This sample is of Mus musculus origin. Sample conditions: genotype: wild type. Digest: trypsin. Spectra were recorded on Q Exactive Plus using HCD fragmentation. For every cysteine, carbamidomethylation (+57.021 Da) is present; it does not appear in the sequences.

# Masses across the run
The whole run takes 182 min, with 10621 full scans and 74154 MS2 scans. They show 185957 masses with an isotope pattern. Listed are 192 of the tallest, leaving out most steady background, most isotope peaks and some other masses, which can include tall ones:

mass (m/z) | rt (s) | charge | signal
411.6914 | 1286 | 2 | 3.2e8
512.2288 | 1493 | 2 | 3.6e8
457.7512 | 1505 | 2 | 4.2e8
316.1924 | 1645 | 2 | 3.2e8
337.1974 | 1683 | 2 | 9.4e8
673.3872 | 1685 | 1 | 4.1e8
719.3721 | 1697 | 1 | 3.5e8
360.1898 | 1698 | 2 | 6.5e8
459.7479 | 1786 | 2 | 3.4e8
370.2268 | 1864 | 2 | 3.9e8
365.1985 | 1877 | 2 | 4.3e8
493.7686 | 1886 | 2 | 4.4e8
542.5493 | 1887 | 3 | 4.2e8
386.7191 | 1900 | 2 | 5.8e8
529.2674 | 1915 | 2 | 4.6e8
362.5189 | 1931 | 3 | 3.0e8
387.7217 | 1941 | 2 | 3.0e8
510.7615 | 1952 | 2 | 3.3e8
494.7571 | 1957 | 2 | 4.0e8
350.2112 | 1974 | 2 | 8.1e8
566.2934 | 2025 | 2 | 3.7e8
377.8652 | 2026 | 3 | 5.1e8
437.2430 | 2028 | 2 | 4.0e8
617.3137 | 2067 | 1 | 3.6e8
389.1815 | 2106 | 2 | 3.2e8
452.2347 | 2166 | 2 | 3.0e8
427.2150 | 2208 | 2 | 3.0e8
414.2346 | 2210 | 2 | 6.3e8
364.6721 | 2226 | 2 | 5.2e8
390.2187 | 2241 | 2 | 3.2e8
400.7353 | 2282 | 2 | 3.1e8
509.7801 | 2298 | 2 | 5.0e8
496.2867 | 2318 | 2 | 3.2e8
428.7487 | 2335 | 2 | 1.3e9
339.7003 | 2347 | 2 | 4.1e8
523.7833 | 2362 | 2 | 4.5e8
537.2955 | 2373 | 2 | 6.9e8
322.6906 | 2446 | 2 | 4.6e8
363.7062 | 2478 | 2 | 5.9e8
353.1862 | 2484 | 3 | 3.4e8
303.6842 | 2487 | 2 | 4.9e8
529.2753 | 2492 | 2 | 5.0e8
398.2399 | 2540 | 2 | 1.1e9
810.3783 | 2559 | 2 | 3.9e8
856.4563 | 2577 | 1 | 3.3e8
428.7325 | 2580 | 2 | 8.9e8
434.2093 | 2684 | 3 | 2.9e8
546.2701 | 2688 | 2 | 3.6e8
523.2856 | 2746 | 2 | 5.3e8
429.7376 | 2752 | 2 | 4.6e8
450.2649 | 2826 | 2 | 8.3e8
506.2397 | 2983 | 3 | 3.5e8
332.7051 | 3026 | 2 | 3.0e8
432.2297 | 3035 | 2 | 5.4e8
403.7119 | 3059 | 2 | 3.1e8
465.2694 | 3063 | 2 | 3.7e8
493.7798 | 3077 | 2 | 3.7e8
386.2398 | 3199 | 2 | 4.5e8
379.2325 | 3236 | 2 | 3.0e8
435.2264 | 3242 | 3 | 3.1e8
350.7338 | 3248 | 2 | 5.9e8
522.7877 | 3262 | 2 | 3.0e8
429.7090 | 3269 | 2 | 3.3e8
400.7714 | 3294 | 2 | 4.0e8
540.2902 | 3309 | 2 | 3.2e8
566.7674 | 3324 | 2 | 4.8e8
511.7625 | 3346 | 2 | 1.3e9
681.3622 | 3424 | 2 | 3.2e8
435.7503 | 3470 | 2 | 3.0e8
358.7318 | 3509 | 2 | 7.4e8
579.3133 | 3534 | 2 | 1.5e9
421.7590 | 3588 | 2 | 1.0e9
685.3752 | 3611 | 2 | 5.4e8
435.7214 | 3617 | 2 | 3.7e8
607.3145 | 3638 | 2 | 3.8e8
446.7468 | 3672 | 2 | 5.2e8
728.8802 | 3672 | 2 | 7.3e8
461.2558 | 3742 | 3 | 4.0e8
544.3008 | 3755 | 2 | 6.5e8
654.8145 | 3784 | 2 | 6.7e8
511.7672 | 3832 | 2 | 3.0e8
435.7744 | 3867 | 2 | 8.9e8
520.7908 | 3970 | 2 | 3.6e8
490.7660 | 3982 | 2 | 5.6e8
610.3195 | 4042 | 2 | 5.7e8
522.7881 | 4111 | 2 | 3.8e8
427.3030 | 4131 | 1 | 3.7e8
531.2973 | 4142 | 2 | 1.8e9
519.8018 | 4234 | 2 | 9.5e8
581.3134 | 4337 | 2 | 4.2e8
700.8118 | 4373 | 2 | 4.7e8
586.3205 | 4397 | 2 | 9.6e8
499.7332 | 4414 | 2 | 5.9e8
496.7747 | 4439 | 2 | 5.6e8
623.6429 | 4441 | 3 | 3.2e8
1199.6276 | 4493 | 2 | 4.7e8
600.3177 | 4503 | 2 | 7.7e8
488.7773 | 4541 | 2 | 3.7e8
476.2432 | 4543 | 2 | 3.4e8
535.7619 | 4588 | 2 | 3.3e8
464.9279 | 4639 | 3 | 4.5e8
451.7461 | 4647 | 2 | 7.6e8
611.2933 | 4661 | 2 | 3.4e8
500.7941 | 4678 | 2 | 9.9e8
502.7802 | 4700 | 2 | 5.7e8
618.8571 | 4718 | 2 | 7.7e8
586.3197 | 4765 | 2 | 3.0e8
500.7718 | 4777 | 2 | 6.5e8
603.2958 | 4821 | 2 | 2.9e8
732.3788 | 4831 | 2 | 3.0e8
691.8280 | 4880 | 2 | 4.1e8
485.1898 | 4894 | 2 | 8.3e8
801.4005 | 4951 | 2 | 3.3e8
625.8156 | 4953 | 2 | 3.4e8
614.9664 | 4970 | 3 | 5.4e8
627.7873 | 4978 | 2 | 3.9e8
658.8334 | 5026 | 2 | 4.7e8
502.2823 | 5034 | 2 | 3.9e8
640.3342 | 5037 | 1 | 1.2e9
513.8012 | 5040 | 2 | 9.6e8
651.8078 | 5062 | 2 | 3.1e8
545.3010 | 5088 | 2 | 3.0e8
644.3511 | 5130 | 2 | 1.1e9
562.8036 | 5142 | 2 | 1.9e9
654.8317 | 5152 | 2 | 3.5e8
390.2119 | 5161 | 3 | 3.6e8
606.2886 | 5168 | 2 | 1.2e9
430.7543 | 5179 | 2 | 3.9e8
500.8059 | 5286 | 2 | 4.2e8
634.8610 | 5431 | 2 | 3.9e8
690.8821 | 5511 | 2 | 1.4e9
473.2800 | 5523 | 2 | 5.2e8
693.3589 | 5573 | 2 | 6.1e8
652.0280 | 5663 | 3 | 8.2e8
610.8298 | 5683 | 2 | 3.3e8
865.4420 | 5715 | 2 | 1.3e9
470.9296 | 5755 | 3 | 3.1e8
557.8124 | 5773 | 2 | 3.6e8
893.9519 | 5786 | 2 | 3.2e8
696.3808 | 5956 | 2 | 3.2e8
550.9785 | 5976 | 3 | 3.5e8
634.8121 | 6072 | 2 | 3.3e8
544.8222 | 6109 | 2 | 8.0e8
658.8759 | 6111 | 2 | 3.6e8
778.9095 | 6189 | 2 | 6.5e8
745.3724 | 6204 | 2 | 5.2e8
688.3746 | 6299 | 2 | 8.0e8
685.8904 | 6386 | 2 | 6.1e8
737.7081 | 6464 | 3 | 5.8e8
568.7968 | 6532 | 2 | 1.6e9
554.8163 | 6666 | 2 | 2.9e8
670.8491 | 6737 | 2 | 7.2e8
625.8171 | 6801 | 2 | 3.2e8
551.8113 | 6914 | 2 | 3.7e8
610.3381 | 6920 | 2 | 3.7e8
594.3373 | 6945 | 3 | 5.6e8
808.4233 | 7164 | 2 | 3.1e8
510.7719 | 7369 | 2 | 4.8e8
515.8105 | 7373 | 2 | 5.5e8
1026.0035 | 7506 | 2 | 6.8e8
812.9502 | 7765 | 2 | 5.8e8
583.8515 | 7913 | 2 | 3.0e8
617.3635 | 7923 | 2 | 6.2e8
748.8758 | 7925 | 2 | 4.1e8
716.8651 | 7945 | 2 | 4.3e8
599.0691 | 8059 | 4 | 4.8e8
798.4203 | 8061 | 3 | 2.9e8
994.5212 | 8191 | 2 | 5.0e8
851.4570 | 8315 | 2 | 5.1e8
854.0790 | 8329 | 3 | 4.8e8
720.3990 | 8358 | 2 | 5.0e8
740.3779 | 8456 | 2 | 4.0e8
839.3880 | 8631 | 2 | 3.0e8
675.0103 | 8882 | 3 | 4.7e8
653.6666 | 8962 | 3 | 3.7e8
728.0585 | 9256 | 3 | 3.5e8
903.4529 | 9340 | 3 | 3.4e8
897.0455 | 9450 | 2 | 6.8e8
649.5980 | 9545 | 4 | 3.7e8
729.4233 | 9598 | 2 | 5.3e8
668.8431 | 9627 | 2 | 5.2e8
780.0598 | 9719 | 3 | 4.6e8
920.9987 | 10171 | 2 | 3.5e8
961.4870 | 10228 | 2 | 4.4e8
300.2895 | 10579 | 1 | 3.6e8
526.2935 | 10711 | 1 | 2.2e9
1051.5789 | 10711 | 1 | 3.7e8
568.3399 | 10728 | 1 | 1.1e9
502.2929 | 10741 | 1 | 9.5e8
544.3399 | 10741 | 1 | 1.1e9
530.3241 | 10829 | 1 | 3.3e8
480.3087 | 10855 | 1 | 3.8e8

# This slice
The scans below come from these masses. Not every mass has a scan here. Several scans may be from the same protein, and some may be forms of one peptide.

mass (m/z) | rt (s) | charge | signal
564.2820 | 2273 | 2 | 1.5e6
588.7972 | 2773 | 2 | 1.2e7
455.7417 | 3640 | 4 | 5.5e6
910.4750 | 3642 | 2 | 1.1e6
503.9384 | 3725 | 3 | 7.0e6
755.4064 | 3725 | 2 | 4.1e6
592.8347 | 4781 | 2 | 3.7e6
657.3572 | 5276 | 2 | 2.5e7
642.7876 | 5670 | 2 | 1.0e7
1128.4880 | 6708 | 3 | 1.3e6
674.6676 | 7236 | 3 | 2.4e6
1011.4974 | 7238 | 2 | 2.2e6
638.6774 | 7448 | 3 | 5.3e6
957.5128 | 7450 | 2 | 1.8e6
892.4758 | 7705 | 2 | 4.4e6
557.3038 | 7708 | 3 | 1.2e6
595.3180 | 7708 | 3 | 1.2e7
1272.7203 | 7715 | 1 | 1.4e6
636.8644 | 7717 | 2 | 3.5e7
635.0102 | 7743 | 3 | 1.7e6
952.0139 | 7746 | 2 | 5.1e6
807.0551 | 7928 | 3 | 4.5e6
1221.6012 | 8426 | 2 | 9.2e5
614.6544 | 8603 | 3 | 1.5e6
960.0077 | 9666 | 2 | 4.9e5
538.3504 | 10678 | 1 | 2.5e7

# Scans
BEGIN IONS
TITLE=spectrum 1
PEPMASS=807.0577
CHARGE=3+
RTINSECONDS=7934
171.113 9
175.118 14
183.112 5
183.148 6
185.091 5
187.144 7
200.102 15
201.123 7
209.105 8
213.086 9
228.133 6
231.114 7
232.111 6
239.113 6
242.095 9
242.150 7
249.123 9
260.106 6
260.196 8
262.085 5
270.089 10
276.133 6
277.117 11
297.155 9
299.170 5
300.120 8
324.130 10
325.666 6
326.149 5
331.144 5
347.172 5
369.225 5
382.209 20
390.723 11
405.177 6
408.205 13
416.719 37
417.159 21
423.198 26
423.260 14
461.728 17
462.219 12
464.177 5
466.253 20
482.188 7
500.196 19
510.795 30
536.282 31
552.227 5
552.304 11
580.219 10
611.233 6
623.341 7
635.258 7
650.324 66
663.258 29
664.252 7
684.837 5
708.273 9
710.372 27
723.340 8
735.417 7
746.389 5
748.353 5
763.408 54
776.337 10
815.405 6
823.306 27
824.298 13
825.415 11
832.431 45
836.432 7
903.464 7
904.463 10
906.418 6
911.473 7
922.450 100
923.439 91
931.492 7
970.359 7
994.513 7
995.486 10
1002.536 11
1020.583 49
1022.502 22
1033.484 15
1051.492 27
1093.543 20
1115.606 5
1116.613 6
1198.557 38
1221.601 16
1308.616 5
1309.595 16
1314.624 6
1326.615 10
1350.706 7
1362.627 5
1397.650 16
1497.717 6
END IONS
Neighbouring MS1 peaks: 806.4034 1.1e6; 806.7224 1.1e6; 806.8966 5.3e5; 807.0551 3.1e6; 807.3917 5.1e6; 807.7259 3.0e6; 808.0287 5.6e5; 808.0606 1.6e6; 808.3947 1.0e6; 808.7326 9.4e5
Peptide: HADVLNLCVAQFEPDSAEYIK
Probability: 0.99
Source protein: Small ribosomal subunit protein mS22 (Mrps22, Q9CXW2)
Assignments:
171.113  internal VA
185.091  internal PD-CO
200.102  internal AQ
209.105  b2
213.086  internal PD
228.133  internal LN
232.111  internal CV-CO
249.123  internal FE-CO
260.106  internal CV
260.196  y2
276.133  internal QF
277.117  internal FE
299.170  internal VAQ
300.120  internal PDS
324.130  b3
325.666  b6^2
331.144  internal CVA
347.172  y6-NH3^2
382.209  b7^2
405.177  internal QFE
423.198  b4
423.260  y3
461.728  y8^2
462.219  b8^2
500.196  internal PDSAE
536.282  b5
552.304  y4
623.341  y5
650.324  b6
663.258  internal PDSAEY
684.837  b12^2
710.372  y6
735.417  a7
746.389  b7-NH3
763.408  b7
906.418  b8-NH3
922.450  y8
923.439  b8
994.513  a9
1022.502  b9
1033.484  y9-H2O
1051.492  y9
1093.543  b10
1198.557  y10
1221.601  b11
1308.616  y11-H2O
1309.595  y11-NH3
1326.615  y11
1397.650  y12
1497.717  b13

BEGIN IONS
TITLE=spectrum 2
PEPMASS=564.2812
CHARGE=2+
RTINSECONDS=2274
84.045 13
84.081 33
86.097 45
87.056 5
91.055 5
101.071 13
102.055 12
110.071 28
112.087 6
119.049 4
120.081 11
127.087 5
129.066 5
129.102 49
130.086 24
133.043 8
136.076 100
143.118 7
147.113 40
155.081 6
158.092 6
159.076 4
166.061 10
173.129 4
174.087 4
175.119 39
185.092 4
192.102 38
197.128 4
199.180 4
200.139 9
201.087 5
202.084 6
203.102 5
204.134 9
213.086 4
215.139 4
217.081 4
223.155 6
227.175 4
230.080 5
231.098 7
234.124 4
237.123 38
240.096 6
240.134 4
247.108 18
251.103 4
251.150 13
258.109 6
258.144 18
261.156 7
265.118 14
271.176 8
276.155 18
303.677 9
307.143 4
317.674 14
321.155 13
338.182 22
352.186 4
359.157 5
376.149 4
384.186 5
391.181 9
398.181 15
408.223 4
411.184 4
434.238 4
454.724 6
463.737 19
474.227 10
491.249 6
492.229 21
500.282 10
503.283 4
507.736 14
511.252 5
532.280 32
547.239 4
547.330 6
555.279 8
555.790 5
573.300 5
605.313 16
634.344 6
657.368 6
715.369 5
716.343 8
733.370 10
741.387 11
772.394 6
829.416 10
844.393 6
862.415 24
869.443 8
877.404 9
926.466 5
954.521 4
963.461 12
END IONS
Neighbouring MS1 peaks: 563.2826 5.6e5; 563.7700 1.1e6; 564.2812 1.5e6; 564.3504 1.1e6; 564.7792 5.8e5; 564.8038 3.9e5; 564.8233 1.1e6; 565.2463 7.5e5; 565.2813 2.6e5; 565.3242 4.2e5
Peptide: no confident match

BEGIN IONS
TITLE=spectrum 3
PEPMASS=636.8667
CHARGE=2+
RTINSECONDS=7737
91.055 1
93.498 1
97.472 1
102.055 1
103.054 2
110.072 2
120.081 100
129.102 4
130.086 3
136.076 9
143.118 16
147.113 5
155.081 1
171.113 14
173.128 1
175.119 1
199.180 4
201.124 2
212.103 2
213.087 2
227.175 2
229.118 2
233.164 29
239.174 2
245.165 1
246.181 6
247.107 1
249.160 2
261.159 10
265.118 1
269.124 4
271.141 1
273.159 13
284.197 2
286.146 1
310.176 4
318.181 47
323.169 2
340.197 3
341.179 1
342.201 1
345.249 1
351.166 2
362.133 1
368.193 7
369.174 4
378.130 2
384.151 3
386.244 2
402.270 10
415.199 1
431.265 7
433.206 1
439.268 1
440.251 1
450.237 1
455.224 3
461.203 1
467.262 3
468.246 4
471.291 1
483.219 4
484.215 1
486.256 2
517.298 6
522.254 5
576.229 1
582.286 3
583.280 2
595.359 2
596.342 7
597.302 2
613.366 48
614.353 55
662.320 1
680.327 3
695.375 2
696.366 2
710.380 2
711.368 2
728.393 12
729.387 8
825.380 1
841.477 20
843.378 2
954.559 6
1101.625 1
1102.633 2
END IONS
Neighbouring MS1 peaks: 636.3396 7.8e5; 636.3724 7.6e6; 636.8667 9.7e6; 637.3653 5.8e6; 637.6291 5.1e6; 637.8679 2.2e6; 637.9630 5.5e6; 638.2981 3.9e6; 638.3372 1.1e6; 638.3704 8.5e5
Peptide: GLFIIDPNGVVK at M+1
Probability: 0.90
Source protein: Thioredoxin-dependent peroxide reductase, mitochondrial (Prdx3, P20108)
Assignments:
120.081  immonium F
129.102  y1-H2O
130.086  y1-NH3
143.118  a2
147.113  y1
171.113  b2
199.180  internal II-CO
201.124  internal ID-CO
212.103  internal PN
213.087  internal DP
227.175  internal II
229.118  internal ID
233.164  internal LF-CO
246.181  y2
261.159  internal LF
269.124  internal PNG
271.141  internal NGV
318.181  b3
342.201  internal IID
345.249  y3
368.193  internal PNGV
384.151  internal DPNG
402.270  y4
431.265  b4
467.262  internal PNGVV
596.342  y6-NH3
613.366  y6
710.380  y7-H2O
711.368  y7-NH3
728.393  y7
841.477  y8
954.559  y9
1101.625  y10
1102.633  y10 M+1

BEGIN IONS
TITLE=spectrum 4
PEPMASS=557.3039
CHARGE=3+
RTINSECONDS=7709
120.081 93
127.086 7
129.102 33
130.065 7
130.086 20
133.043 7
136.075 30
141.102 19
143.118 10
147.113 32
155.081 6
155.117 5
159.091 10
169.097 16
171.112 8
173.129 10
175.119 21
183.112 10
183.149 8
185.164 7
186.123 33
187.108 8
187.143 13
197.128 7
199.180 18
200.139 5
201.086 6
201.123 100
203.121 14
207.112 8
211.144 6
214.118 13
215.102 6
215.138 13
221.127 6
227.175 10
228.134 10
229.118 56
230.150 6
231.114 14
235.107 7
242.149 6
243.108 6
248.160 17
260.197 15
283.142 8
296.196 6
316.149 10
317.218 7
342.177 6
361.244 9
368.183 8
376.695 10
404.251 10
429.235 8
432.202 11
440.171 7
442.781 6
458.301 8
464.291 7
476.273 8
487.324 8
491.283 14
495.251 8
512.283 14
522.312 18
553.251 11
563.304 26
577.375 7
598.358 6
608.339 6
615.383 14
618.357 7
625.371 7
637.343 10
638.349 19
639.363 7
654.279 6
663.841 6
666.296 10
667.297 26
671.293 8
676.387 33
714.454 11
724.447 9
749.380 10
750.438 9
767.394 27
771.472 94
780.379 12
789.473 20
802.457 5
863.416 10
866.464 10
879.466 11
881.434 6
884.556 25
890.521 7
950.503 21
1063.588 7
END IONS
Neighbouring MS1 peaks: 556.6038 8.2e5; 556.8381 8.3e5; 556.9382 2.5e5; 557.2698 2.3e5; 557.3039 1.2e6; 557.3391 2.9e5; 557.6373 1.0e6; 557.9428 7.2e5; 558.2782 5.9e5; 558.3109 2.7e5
Peptide: GGLGHMNITLLSDITK
Probability: 0.99
Source protein: Thioredoxin-dependent peroxide reductase, mitochondrial (Prdx3, P20108)
Assignments:
129.102  y1-H2O
130.086  y1-NH3
147.113  y1
200.139  a3
228.134  b3
230.150  y2-H2O
248.160  y2
316.149  internal LSD
361.244  y3
429.235  internal LLSD
440.171  internal GHMN
476.273  y4
553.251  b6
563.304  y5
667.297  b7
676.387  y6
771.472  y7-H2O
780.379  b8
789.473  y7
863.416  b9-H2O
881.434  b9
890.521  y8

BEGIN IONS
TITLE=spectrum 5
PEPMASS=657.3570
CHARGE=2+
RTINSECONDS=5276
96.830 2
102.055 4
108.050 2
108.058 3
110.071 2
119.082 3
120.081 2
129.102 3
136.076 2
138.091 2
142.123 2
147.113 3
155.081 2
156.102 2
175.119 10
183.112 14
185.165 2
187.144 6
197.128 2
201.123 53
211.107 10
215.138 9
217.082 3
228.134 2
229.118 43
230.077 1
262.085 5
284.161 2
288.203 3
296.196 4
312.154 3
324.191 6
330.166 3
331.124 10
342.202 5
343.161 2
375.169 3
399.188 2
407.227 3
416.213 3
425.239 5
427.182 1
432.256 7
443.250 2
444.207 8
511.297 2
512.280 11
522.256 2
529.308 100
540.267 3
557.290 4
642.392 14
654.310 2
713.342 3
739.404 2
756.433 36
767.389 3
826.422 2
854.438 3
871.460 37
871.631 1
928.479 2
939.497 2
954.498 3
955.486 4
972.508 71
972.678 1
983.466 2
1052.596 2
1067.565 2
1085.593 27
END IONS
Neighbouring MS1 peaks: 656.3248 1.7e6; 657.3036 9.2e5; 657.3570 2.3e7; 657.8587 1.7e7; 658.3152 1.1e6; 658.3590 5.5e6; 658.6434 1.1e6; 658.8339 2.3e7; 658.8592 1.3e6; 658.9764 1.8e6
Peptide: EVITDNLPGSIR
Probability: 0.99
Source protein: Vesicular inhibitory amino acid transporter (Slc32a1, O35633)
Assignments:
102.055  a1
155.081  internal PG
175.119  y1
187.144  internal IT-CO
197.128  internal IT-H2O
201.123  a2
211.107  b2-H2O
215.138  internal IT
217.082  internal TD
228.134  internal NL
229.118  b2
230.077  internal DN
288.203  y2
312.154  internal ITD-H2O
324.191  b3-H2O
330.166  internal ITD
331.124  internal TDN
342.202  b3
343.161  internal DNL
425.239  b4-H2O
432.256  y4
443.250  b4
444.207  internal ITDN
511.297  y5-H2O
512.280  y5-NH3
529.308  y5
540.267  b5-H2O
642.392  y6
654.310  b6-H2O
739.404  y7-NH3
756.433  y7
767.389  b7-H2O
854.438  y8-NH3
871.460  y8
954.498  y9-H2O
955.486  y9-NH3
972.508  y9
1085.593  y10

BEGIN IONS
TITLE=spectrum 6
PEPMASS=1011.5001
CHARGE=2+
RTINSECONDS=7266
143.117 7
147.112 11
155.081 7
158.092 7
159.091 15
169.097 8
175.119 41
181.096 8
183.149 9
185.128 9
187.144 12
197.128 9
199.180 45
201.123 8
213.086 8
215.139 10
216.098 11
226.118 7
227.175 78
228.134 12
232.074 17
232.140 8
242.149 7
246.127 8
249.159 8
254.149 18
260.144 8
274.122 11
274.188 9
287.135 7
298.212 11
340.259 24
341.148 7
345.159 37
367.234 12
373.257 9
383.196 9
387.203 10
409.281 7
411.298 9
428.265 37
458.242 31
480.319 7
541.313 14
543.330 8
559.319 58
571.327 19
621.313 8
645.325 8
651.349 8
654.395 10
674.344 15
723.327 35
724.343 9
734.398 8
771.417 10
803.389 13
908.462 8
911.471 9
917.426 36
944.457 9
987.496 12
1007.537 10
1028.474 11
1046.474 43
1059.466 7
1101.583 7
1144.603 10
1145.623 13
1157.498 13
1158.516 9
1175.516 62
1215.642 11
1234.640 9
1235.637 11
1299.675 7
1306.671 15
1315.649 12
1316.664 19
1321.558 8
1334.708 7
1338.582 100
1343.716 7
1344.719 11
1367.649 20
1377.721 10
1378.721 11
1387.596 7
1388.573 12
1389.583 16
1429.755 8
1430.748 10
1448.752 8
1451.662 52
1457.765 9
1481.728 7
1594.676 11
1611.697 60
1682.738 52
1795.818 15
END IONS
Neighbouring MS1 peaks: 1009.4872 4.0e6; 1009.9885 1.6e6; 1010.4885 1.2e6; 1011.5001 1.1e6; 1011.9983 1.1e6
Peptide: ILIACLYEENEDGEVVR
Probability: 0.99
Source protein: Vesicular inhibitory amino acid transporter (Slc32a1, O35633)
Assignments:
158.092  y1-NH3
175.119  y1
185.128  internal IA
199.180  a2
227.175  b2
232.074  internal AC
246.127  internal CL-CO
274.122  internal CL
274.188  y2
298.212  internal LIA
340.259  b3
345.159  internal IAC
373.257  y3
411.298  b4
458.242  internal LIAC
541.313  y5-H2O
543.330  a5
559.319  y5
571.327  b5
674.344  y6
803.389  y7
917.426  y8
1046.474  y9
1157.498  y10-H2O
1175.516  y10
1321.558  y11-NH3
1338.582  y11
1451.662  y12
1594.676  y13-NH3
1611.697  y13
1682.738  y14
1795.818  y15

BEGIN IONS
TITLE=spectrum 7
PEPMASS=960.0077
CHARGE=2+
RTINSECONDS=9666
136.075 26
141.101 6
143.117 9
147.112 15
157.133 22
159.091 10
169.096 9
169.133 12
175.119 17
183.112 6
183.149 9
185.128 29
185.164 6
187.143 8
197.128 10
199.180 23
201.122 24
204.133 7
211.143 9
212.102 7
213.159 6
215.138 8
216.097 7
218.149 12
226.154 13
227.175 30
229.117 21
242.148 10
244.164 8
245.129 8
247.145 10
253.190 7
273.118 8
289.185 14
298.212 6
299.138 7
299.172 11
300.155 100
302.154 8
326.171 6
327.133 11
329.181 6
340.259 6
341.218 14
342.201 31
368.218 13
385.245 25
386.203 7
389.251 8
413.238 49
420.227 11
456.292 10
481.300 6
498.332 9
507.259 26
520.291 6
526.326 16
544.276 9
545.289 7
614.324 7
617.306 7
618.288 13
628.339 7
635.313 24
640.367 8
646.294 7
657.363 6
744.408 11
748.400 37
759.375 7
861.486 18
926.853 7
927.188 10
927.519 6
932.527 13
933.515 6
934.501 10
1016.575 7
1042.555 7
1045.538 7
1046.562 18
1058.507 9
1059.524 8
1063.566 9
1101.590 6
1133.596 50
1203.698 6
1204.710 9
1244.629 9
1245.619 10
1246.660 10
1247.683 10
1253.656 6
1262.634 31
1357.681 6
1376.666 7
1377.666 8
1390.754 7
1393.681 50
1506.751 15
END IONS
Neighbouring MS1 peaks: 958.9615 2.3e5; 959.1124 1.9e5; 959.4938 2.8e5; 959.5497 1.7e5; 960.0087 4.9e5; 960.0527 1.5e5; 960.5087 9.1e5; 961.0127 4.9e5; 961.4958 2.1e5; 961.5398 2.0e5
Peptide: ALDLLMESNAIIQSMAAK
Probability: 0.99
Source protein: 2-amino-3-ketobutyrate coenzyme A ligase, mitochondrial (Gcat, O88986)
Assignments:
147.112  y1
157.133  a2
185.128  b2
199.180  internal LL-CO
201.122  y2-NH3
216.097  internal QS
218.149  y2
227.175  internal LL
229.117  internal LD
242.148  internal IQ
245.129  internal LM
273.118  internal SNA
289.185  y3
298.212  internal AII
299.172  internal NAI
300.155  b3
329.181  internal IQS
342.201  internal LDL
385.245  a4
386.203  internal SNAI
413.238  b4
420.227  y4
507.259  y5
526.326  b5
617.306  y6-H2O
618.288  y6-NH3
635.313  y6
657.363  b6
748.400  y7
861.486  y8
932.527  y9
1046.562  y10
1058.507  b10
1133.596  y11
1244.629  y12-H2O
1245.619  y12-NH3
1262.634  y12
1376.666  y13-NH3
1377.666  y13-NH3 M+1
1393.681  y13
1506.751  y14

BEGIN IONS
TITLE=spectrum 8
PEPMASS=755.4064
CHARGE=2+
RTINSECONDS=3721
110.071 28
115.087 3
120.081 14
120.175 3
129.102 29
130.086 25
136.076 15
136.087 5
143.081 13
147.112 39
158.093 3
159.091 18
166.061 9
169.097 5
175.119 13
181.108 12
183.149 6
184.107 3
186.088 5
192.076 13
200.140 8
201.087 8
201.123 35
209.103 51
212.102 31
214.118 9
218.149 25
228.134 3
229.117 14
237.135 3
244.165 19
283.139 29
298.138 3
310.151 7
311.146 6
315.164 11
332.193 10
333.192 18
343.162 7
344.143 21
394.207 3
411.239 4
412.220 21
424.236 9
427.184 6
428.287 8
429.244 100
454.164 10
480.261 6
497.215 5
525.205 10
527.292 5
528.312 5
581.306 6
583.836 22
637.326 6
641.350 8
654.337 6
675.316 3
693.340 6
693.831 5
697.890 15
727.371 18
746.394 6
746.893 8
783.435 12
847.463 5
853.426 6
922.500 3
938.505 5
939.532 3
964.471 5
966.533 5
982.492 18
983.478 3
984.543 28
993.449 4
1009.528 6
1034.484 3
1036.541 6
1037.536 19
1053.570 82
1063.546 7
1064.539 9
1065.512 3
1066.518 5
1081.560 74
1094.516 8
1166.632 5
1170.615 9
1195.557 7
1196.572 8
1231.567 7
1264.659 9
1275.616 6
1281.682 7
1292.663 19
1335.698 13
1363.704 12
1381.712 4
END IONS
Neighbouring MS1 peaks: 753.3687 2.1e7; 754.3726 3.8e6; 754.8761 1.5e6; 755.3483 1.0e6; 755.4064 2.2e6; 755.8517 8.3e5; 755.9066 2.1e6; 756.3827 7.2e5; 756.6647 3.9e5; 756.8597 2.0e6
Peptide: DLDINRPGTVPNAK
Probability: 0.99
Source protein: Protein NDRG4 (Ndrg4, Q8BTG7)
Assignments:
129.102  y1-H2O
130.086  y1-NH3
147.112  y1
158.093  internal NA-CO
184.107  internal PN-CO
186.088  internal NA
200.140  y2-H2O
201.123  a2
212.102  internal PN
218.149  y2
228.134  internal IN
229.117  b2
283.139  internal PNA
315.164  y3-NH3
332.193  y3
343.162  internal DIN
344.143  b3
412.220  y4-NH3
429.244  y4
527.292  y10^2
528.312  y5
583.836  y11^2
641.350  y12^2
697.890  y13^2
727.371  b6
746.394  precursor-H2O^2
746.893  precursor-NH3^2
783.435  y8
922.500  y9-NH3
939.532  y9
964.471  b9-H2O
982.492  b9
1036.541  y10-NH3
1053.570  y10
1063.546  b10-H2O
1064.539  b10-NH3
1081.560  b10
1264.659  y12-NH3
1275.616  b12-NH3
1281.682  y12
1292.663  b12
1335.698  a13
1363.704  b13

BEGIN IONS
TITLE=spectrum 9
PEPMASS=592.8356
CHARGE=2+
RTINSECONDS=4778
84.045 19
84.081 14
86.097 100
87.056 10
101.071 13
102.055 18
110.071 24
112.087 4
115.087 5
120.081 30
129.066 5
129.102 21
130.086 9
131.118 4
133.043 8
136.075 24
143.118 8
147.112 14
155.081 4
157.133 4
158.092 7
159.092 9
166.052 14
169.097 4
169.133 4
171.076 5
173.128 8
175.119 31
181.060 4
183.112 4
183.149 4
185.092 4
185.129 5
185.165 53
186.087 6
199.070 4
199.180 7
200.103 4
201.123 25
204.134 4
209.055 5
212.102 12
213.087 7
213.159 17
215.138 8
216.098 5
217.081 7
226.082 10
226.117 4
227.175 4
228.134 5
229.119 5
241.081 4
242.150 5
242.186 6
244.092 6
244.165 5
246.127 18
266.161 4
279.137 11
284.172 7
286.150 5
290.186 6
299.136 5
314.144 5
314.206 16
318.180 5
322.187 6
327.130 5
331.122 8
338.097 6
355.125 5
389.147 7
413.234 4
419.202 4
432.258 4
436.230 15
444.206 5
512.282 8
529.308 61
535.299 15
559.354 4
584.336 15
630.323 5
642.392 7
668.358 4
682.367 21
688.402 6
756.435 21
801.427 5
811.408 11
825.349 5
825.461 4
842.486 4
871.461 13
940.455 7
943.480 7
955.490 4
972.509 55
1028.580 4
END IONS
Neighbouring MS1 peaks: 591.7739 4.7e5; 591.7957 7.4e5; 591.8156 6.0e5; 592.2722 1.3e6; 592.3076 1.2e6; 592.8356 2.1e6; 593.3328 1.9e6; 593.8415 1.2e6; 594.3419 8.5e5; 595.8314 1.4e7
Against scan 5, this peptide measures about 129.04 Da lighter. The peaks in common include scan 5's y1, y4, y5, y6, y7, y8 and y9. Shifted by that mass: that scan's b3 to 213.159 (b2 here), b4 to 314.206 (b3 here).
Peptide: VITDNLPGSIR
Probability: 0.99
Source protein: Vesicular inhibitory amino acid transporter (Slc32a1, O35633)
Assignments:
86.097  immonium L/I
87.056  immonium N
112.087  immonium R-NH3
158.092  y1-NH3
175.119  y1
185.165  a2
213.159  b2
314.206  b3
331.122  internal TDN
432.258  y4
436.230  y8^2
444.206  internal ITDN
512.282  y5-NH3
529.308  y5
642.392  y6
756.435  y7
871.461  y8
955.490  y9-NH3
972.509  y9

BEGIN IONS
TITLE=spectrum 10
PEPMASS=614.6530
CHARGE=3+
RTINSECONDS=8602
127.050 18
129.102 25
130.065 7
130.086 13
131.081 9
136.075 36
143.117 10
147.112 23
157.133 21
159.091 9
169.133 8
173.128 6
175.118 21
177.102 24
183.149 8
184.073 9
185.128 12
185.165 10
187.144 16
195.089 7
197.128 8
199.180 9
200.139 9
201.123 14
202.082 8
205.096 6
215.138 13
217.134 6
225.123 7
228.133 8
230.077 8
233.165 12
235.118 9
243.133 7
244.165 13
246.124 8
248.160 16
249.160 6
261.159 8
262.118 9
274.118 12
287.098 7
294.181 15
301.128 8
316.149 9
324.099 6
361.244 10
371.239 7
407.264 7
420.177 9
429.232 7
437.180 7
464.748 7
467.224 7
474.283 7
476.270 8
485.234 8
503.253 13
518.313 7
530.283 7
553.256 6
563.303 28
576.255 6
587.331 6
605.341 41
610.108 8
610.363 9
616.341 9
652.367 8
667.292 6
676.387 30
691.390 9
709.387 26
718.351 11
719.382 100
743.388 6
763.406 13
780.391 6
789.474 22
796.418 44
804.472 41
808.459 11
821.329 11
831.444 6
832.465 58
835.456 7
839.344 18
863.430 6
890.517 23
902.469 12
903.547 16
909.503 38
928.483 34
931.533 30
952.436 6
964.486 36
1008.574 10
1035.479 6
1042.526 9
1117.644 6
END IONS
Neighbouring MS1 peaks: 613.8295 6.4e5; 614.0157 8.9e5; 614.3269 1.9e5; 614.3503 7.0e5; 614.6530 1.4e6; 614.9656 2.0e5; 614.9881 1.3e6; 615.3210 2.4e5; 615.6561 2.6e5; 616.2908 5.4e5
Relative to scan 4, the neutral mass is about 172.05 Da heavier. The peaks in common include scan 4's y1, y2, y3, y4, y5, y6, y7 and y8. Moved by the same mass: that scan's b7 to 839.344 (b8 here), b8 to 952.436 (b9 here).
Peptide: [Acetyl]-NGGLGHM[Oxidation]NITLLSDITK
Probability: 0.80
Source protein: Thioredoxin-dependent peroxide reductase, mitochondrial (Prdx3, P20108), if the peptide is right
Assignments:
129.102  y1-H2O
130.086  y1-NH3
147.112  y1
248.160  y2
361.244  y3
420.177  b8^2
476.270  y4
563.303  y5
676.387  y6
789.474  y7
821.329  b8-H2O
839.344  b8
890.517  y8
952.436  b9
1117.644  y10

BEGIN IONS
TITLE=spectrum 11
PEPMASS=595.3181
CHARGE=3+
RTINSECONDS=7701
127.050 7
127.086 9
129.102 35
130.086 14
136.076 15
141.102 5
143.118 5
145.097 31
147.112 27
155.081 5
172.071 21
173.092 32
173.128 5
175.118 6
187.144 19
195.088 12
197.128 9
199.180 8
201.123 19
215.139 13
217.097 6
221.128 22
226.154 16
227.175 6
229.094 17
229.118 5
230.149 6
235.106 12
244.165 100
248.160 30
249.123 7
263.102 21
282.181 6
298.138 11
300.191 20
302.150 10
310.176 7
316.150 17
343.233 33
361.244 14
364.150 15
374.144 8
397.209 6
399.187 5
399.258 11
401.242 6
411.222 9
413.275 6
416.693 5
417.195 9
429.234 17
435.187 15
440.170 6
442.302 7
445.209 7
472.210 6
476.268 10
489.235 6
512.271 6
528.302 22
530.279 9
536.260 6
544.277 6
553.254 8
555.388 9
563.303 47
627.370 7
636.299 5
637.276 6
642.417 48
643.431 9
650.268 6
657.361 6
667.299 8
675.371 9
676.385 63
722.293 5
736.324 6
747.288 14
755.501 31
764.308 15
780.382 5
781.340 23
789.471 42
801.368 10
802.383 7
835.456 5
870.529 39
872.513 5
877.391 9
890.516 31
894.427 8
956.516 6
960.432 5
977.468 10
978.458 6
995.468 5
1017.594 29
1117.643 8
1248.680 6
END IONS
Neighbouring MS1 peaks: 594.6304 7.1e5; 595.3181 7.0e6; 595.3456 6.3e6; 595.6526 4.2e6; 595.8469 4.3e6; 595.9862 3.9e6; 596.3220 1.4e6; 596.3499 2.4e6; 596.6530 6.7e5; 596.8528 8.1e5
Relative to scan 4, the neutral mass is about 114.04 Da heavier. The two peak together, so the shorter may have broken off the longer in the ion source. Shared peaks include that scan's y1, y2, y3, y4, y5, y6, y7 and y8. Moved by the same mass: scan 4's b6 to 667.299 (b7 here), b7 to 781.340 (b8 here), b8 to 894.427 (b9 here), b9 to 995.468 (b10 here).
Peptide: NGGLGHMNITLLSDITK
Probability: 0.99
Source protein: Thioredoxin-dependent peroxide reductase, mitochondrial (Prdx3, P20108)
Assignments:
129.102  y1-H2O
130.086  y1-NH3
147.112  y1
172.071  b2
229.094  b3
230.149  y2-H2O
248.160  y2
298.138  internal LSD-H2O
316.150  internal LSD
343.233  y3-H2O
361.244  y3
417.195  internal SDIT
429.234  internal LLSD
440.170  internal GHMN
476.268  y4
489.235  b10-H2O^2
536.260  b6
563.303  y5
650.268  b7-NH3
667.299  b7
676.385  y6
764.308  b8-NH3
781.340  b8
789.471  y7
835.456  y16^2
872.513  y8-H2O
877.391  b9-NH3
890.516  y8
894.427  b9
977.468  b10-H2O
995.468  b10
1117.643  y10
1248.680  y11

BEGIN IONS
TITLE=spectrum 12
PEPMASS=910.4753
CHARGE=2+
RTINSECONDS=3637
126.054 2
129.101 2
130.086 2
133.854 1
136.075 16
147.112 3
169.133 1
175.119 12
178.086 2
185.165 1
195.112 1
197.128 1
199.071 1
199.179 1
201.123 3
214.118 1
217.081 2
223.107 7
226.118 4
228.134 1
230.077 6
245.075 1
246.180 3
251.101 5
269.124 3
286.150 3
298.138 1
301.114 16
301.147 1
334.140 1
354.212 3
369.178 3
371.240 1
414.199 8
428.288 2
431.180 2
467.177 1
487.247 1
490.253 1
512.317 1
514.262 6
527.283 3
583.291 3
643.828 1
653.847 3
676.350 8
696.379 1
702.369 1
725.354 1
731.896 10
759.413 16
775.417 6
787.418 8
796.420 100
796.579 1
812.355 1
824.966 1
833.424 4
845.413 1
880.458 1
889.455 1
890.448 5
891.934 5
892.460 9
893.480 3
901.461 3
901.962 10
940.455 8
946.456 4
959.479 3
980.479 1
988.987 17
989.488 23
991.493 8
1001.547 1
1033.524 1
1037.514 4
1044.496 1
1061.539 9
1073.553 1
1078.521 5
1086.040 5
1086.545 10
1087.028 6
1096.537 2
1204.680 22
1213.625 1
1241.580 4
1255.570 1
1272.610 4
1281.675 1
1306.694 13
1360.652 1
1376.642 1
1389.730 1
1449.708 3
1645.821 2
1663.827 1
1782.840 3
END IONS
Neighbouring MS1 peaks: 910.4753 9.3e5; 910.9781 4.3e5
Peptide: LDERPIHAEPQYPVR
Probability: 0.99
Source protein: Cadherin-2 (Cdh2, P15116)
Assignments:
136.075  immonium Y
169.133  internal PV-CO
175.119  y1
197.128  internal PV
201.123  a2
217.081  internal DE-CO
226.118  internal PQ
245.075  internal DE
286.150  internal ER
298.138  internal AEP
354.212  y3-NH3
371.240  y3
514.262  b4
643.828  b11^2
653.847  y11^2
725.354  b12^2
731.896  y12^2
759.413  y6
787.418  y13-H2O^2
796.420  y13^2
845.413  y14-NH3^2
901.461  precursor-H2O^2
901.962  precursor-NH3^2
959.479  y8
1044.496  b9-NH3
1061.539  b9
1096.537  y9
1306.694  y11
1449.708  b12
1645.821  b14

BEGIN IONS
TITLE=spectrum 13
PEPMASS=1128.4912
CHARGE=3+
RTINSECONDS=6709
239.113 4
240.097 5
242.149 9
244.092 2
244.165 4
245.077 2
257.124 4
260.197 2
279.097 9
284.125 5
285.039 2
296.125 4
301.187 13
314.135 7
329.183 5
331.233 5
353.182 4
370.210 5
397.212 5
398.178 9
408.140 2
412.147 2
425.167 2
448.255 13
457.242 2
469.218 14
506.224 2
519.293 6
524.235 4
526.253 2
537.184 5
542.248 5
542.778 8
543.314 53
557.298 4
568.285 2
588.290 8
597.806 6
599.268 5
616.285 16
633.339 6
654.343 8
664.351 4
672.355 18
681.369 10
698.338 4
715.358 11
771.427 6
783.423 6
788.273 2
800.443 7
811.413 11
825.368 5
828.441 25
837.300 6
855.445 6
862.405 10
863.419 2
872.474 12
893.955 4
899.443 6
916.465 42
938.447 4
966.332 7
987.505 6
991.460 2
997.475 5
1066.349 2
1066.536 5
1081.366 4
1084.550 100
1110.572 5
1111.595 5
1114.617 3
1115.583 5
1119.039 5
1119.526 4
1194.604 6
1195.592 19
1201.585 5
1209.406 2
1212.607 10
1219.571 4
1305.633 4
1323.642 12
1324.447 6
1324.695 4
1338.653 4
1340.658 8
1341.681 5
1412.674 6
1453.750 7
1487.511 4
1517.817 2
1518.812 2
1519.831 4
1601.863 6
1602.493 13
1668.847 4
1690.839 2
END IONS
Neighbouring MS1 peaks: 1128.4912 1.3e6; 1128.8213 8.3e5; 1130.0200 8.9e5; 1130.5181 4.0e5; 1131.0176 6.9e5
Peptide: YDEEGGGEEDQDYDLSQLQQPDTVEPDAIK
Probability: 0.99
Source protein: Cadherin-2 (Cdh2, P15116)
Assignments:
242.149  internal QL
244.092  internal DQ
245.077  internal DE
257.124  internal QQ
260.197  y2
279.097  b2
284.125  internal PDA
296.125  internal PDT-H2O
314.135  internal PDT
329.183  internal LSQ
331.233  y3
370.210  internal QLQ
408.140  b3
457.242  internal SQLQ
537.184  b4
542.248  internal PDTVE
542.778  y10^2
543.314  y5
597.806  y11-H2O^2
654.343  y6-H2O
672.355  y6
771.427  y7
837.300  b8
855.445  y8-NH3
872.474  y8
966.332  b9
987.505  y9
1066.536  y10-H2O
1081.366  b10
1084.550  y10
1194.604  y11-H2O
1195.592  y11-NH3
1209.406  b11
1212.607  y11
1323.642  y12-NH3
1324.447  b12
1340.658  y12
1453.750  y13
1487.511  b13
1668.847  y15

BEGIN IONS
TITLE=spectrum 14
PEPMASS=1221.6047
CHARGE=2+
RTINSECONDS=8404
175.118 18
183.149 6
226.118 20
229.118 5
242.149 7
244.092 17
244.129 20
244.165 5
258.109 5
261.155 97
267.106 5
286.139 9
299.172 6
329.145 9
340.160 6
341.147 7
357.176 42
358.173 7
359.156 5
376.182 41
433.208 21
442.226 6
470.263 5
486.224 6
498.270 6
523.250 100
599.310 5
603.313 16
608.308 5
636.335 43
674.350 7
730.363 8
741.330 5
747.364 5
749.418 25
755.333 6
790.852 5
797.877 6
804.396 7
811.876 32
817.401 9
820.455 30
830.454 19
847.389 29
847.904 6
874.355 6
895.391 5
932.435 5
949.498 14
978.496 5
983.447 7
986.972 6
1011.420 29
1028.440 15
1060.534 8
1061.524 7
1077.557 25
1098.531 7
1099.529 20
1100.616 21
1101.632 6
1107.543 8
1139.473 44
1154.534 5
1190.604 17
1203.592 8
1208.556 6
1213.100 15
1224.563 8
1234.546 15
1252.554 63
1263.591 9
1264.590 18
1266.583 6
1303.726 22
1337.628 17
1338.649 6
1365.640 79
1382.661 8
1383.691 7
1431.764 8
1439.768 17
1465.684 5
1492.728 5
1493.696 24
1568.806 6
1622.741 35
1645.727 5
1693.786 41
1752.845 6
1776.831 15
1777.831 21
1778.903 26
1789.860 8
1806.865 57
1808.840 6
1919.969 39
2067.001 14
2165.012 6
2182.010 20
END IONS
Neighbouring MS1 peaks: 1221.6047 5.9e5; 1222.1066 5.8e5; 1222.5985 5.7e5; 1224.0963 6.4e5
Peptide: IDQLECDHQLIQEALIFDNK
Probability: 0.99
Source protein: Alpha-actinin-1 (Actn1, Q7TPR4)
Assignments:
229.118  b2
242.149  internal QL
244.092  internal DQ
244.129  y2-NH3
258.109  internal QE
261.155  y2
329.145  internal QEA
357.176  b3
358.173  y3-H2O
359.156  y3-NH3
376.182  y3
442.226  internal IQEA
470.263  b4
523.250  y4
599.310  b5
636.335  y5
741.330  b6-H2O
747.364  b12^2
749.418  y6
811.876  b13^2
820.455  y7
847.389  b14^2
874.355  b7
949.498  y8
986.972  y16^2
1011.420  b8
1060.534  y9-NH3
1077.557  y9
1098.531  y18-H2O^2
1107.543  y18^2
1139.473  b9
1213.100  precursor-NH3^2
1224.563  a10
1234.546  b10-H2O
1252.554  b10
1303.726  y11
1365.640  b11
1431.764  y12
1493.696  b12
1622.741  b13
1693.786  b14
1789.860  b15-NH3
1806.865  b15
1919.969  b16
2067.001  b17
2165.012  b18-NH3

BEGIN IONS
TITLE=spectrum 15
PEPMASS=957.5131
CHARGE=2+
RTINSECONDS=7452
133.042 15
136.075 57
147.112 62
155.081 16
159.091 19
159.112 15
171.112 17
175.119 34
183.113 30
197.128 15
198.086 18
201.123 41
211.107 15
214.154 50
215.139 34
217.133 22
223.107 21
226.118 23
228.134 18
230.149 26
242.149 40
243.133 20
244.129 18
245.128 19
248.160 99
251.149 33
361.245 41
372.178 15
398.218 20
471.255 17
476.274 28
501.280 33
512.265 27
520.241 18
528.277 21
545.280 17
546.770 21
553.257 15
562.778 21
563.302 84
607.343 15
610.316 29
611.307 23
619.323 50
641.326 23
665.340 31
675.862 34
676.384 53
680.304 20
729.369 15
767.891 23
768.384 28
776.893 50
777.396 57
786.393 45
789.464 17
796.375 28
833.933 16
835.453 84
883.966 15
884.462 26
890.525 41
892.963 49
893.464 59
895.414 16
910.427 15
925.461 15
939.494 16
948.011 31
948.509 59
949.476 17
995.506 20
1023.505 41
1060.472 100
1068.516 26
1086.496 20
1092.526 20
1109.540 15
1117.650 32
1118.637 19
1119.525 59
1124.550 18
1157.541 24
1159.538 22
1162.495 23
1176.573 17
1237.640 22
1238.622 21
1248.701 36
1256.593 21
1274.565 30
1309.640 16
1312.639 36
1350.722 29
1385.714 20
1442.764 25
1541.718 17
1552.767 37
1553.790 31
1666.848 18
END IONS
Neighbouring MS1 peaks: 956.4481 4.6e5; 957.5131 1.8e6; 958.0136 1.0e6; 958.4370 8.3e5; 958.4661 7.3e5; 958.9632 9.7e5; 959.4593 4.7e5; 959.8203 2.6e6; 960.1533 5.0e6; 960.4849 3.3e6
Peptide: KN[Deamidated]GGLGHMNITLLSDITK at M+1
Probability: 0.90
Source protein: Thioredoxin-dependent peroxide reductase, mitochondrial (Prdx3, P20108)
Assignments:
147.112  y1
171.112  internal GL
183.113  internal LS-H2O
197.128  internal IT-H2O
201.123  internal LS
215.139  internal IT
226.118  b2-H2O
228.134  internal NI
230.149  y2-H2O
244.129  b2
248.160  y2
361.245  y3
471.255  b5
476.274  y4
512.265  b10^2
528.277  b6
562.778  b11^2
563.302  y5
610.316  b12-H2O^2
619.323  b12^2
665.340  b7
675.862  b13^2
676.384  y6
767.891  b15-H2O^2
768.384  b15-NH3^2
776.893  b15^2
777.396  b15^2 M+1
789.464  y7
796.375  b8
835.453  y16^2
883.966  b17^2
884.462  y17-NH3^2
890.525  y8
892.963  y17^2
893.464  y17^2 M+1
910.427  b9
948.011  precursor-H2O^2
948.509  precursor-NH3^2
995.506  a10
1023.505  b10
1117.650  y10
1124.550  b11
1237.640  b12
1248.701  y11
1350.722  b13
1442.764  y13
1552.767  b15

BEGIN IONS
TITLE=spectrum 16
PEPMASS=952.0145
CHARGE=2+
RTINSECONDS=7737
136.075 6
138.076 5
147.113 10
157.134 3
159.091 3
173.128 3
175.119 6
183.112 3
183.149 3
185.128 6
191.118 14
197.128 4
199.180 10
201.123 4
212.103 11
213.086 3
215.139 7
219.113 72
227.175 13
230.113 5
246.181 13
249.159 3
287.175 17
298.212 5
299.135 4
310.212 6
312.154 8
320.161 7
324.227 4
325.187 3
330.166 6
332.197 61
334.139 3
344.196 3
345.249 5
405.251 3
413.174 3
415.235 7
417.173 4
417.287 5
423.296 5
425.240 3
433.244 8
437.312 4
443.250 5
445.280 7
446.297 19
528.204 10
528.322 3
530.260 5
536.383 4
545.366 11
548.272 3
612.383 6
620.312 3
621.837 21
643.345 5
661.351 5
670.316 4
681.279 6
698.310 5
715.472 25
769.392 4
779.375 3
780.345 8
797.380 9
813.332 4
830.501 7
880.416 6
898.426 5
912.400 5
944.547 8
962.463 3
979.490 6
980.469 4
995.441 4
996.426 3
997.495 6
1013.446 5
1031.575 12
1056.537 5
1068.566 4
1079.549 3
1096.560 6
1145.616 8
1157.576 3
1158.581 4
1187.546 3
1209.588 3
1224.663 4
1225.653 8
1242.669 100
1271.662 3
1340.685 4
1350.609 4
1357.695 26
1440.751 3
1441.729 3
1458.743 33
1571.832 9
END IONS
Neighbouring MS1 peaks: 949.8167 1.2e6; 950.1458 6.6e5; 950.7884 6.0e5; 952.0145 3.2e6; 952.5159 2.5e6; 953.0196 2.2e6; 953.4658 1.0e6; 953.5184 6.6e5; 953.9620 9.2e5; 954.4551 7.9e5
Peptide: FAILTDPNSNDGLVTVVK
Probability: 0.99
Source protein: Cadherin-2 (Cdh2, P15116)
Assignments:
147.113  y1
157.134  internal AI-CO
173.128  internal VT-CO
183.112  internal VT-H2O
185.128  internal AI
191.118  a2
197.128  internal LT-H2O
199.180  internal IL-CO
201.123  internal VT
212.103  internal PN
213.086  internal DP
215.139  internal LT
219.113  b2
227.175  internal IL
246.181  y2
298.212  internal AIL
299.135  internal PNS
312.154  internal LTD-H2O
330.166  internal LTD
332.197  b3
345.249  y3
417.287  a4
443.250  internal ILTD
445.280  b4
446.297  y4
528.204  internal PNSND
528.322  b5-H2O
545.366  y5
621.837  y12^2
643.345  b6-H2O
661.351  b6
715.472  y7
830.501  y8
944.547  y9
1031.575  y10
1145.616  y11
1224.663  y12-H2O
1225.653  y12-NH3
1242.669  y12
1357.695  y13
1441.729  y14-NH3
1458.743  y14
1571.832  y15

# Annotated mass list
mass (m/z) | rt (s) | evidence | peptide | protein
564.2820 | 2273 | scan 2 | unknown | -
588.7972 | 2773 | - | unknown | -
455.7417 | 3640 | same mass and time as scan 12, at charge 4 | LDERPIHAEPQYPVR | Cdh2
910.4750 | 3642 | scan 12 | LDERPIHAEPQYPVR | Cdh2
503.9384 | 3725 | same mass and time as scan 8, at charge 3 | DLDINRPGTVPNAK | Ndrg4
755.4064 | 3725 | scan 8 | DLDINRPGTVPNAK | Ndrg4
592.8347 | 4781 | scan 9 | VITDNLPGSIR | Slc32a1
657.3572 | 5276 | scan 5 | EVITDNLPGSIR | Slc32a1
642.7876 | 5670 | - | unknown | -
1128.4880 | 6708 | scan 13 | YDEEGGGEEDQDYDLSQLQQPDTVEPDAIK | Cdh2
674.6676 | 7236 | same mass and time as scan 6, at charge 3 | ILIACLYEENEDGEVVR | Slc32a1
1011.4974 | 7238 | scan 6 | ILIACLYEENEDGEVVR | Slc32a1
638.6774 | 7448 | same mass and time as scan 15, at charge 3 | KN[Deamidated]GGLGHMNITLLSDITK at M+1 | Prdx3
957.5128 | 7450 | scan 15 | KN[Deamidated]GGLGHMNITLLSDITK at M+1 | Prdx3
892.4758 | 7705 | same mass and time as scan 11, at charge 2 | NGGLGHMNITLLSDITK | Prdx3
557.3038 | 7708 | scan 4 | GGLGHMNITLLSDITK | Prdx3
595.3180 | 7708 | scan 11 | NGGLGHMNITLLSDITK | Prdx3
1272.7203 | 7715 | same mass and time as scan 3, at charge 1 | GLFIIDPNGVVK at M+1 | Prdx3
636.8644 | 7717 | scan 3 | GLFIIDPNGVVK at M+1 | Prdx3
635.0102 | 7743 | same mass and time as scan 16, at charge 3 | FAILTDPNSNDGLVTVVK | Cdh2
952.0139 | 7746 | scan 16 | FAILTDPNSNDGLVTVVK | Cdh2
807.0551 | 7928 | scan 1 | HADVLNLCVAQFEPDSAEYIK | Mrps22
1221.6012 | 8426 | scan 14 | IDQLECDHQLIQEALIFDNK | Actn1
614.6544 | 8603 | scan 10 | [Acetyl]-NGGLGHM[Oxidation]NITLLSDITK (uncertain) | Prdx3, if the peptide is right
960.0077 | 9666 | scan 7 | ALDLLMESNAIIQSMAAK | Gcat
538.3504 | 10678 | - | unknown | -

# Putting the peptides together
- Scans 3, 4, 11 and 15: 4 peptides of Thioredoxin-dependent peroxide reductase, mitochondrial (Prdx3, P20108). These scans cover residues 150-167 and 186-197 of its 257 residues. Scan 10 may belong here too.
- Scans 5, 6 and 9: 3 peptides of Vesicular inhibitory amino acid transporter (Slc32a1, O35633). These scans cover residues 165-181 and 368-379 of its 525 residues.
- Scans 12, 13 and 16: 3 peptides of Cadherin-2 (Cdh2, P15116). These scans cover residues 431-448, 773-802 and 809-823 of its 906 residues.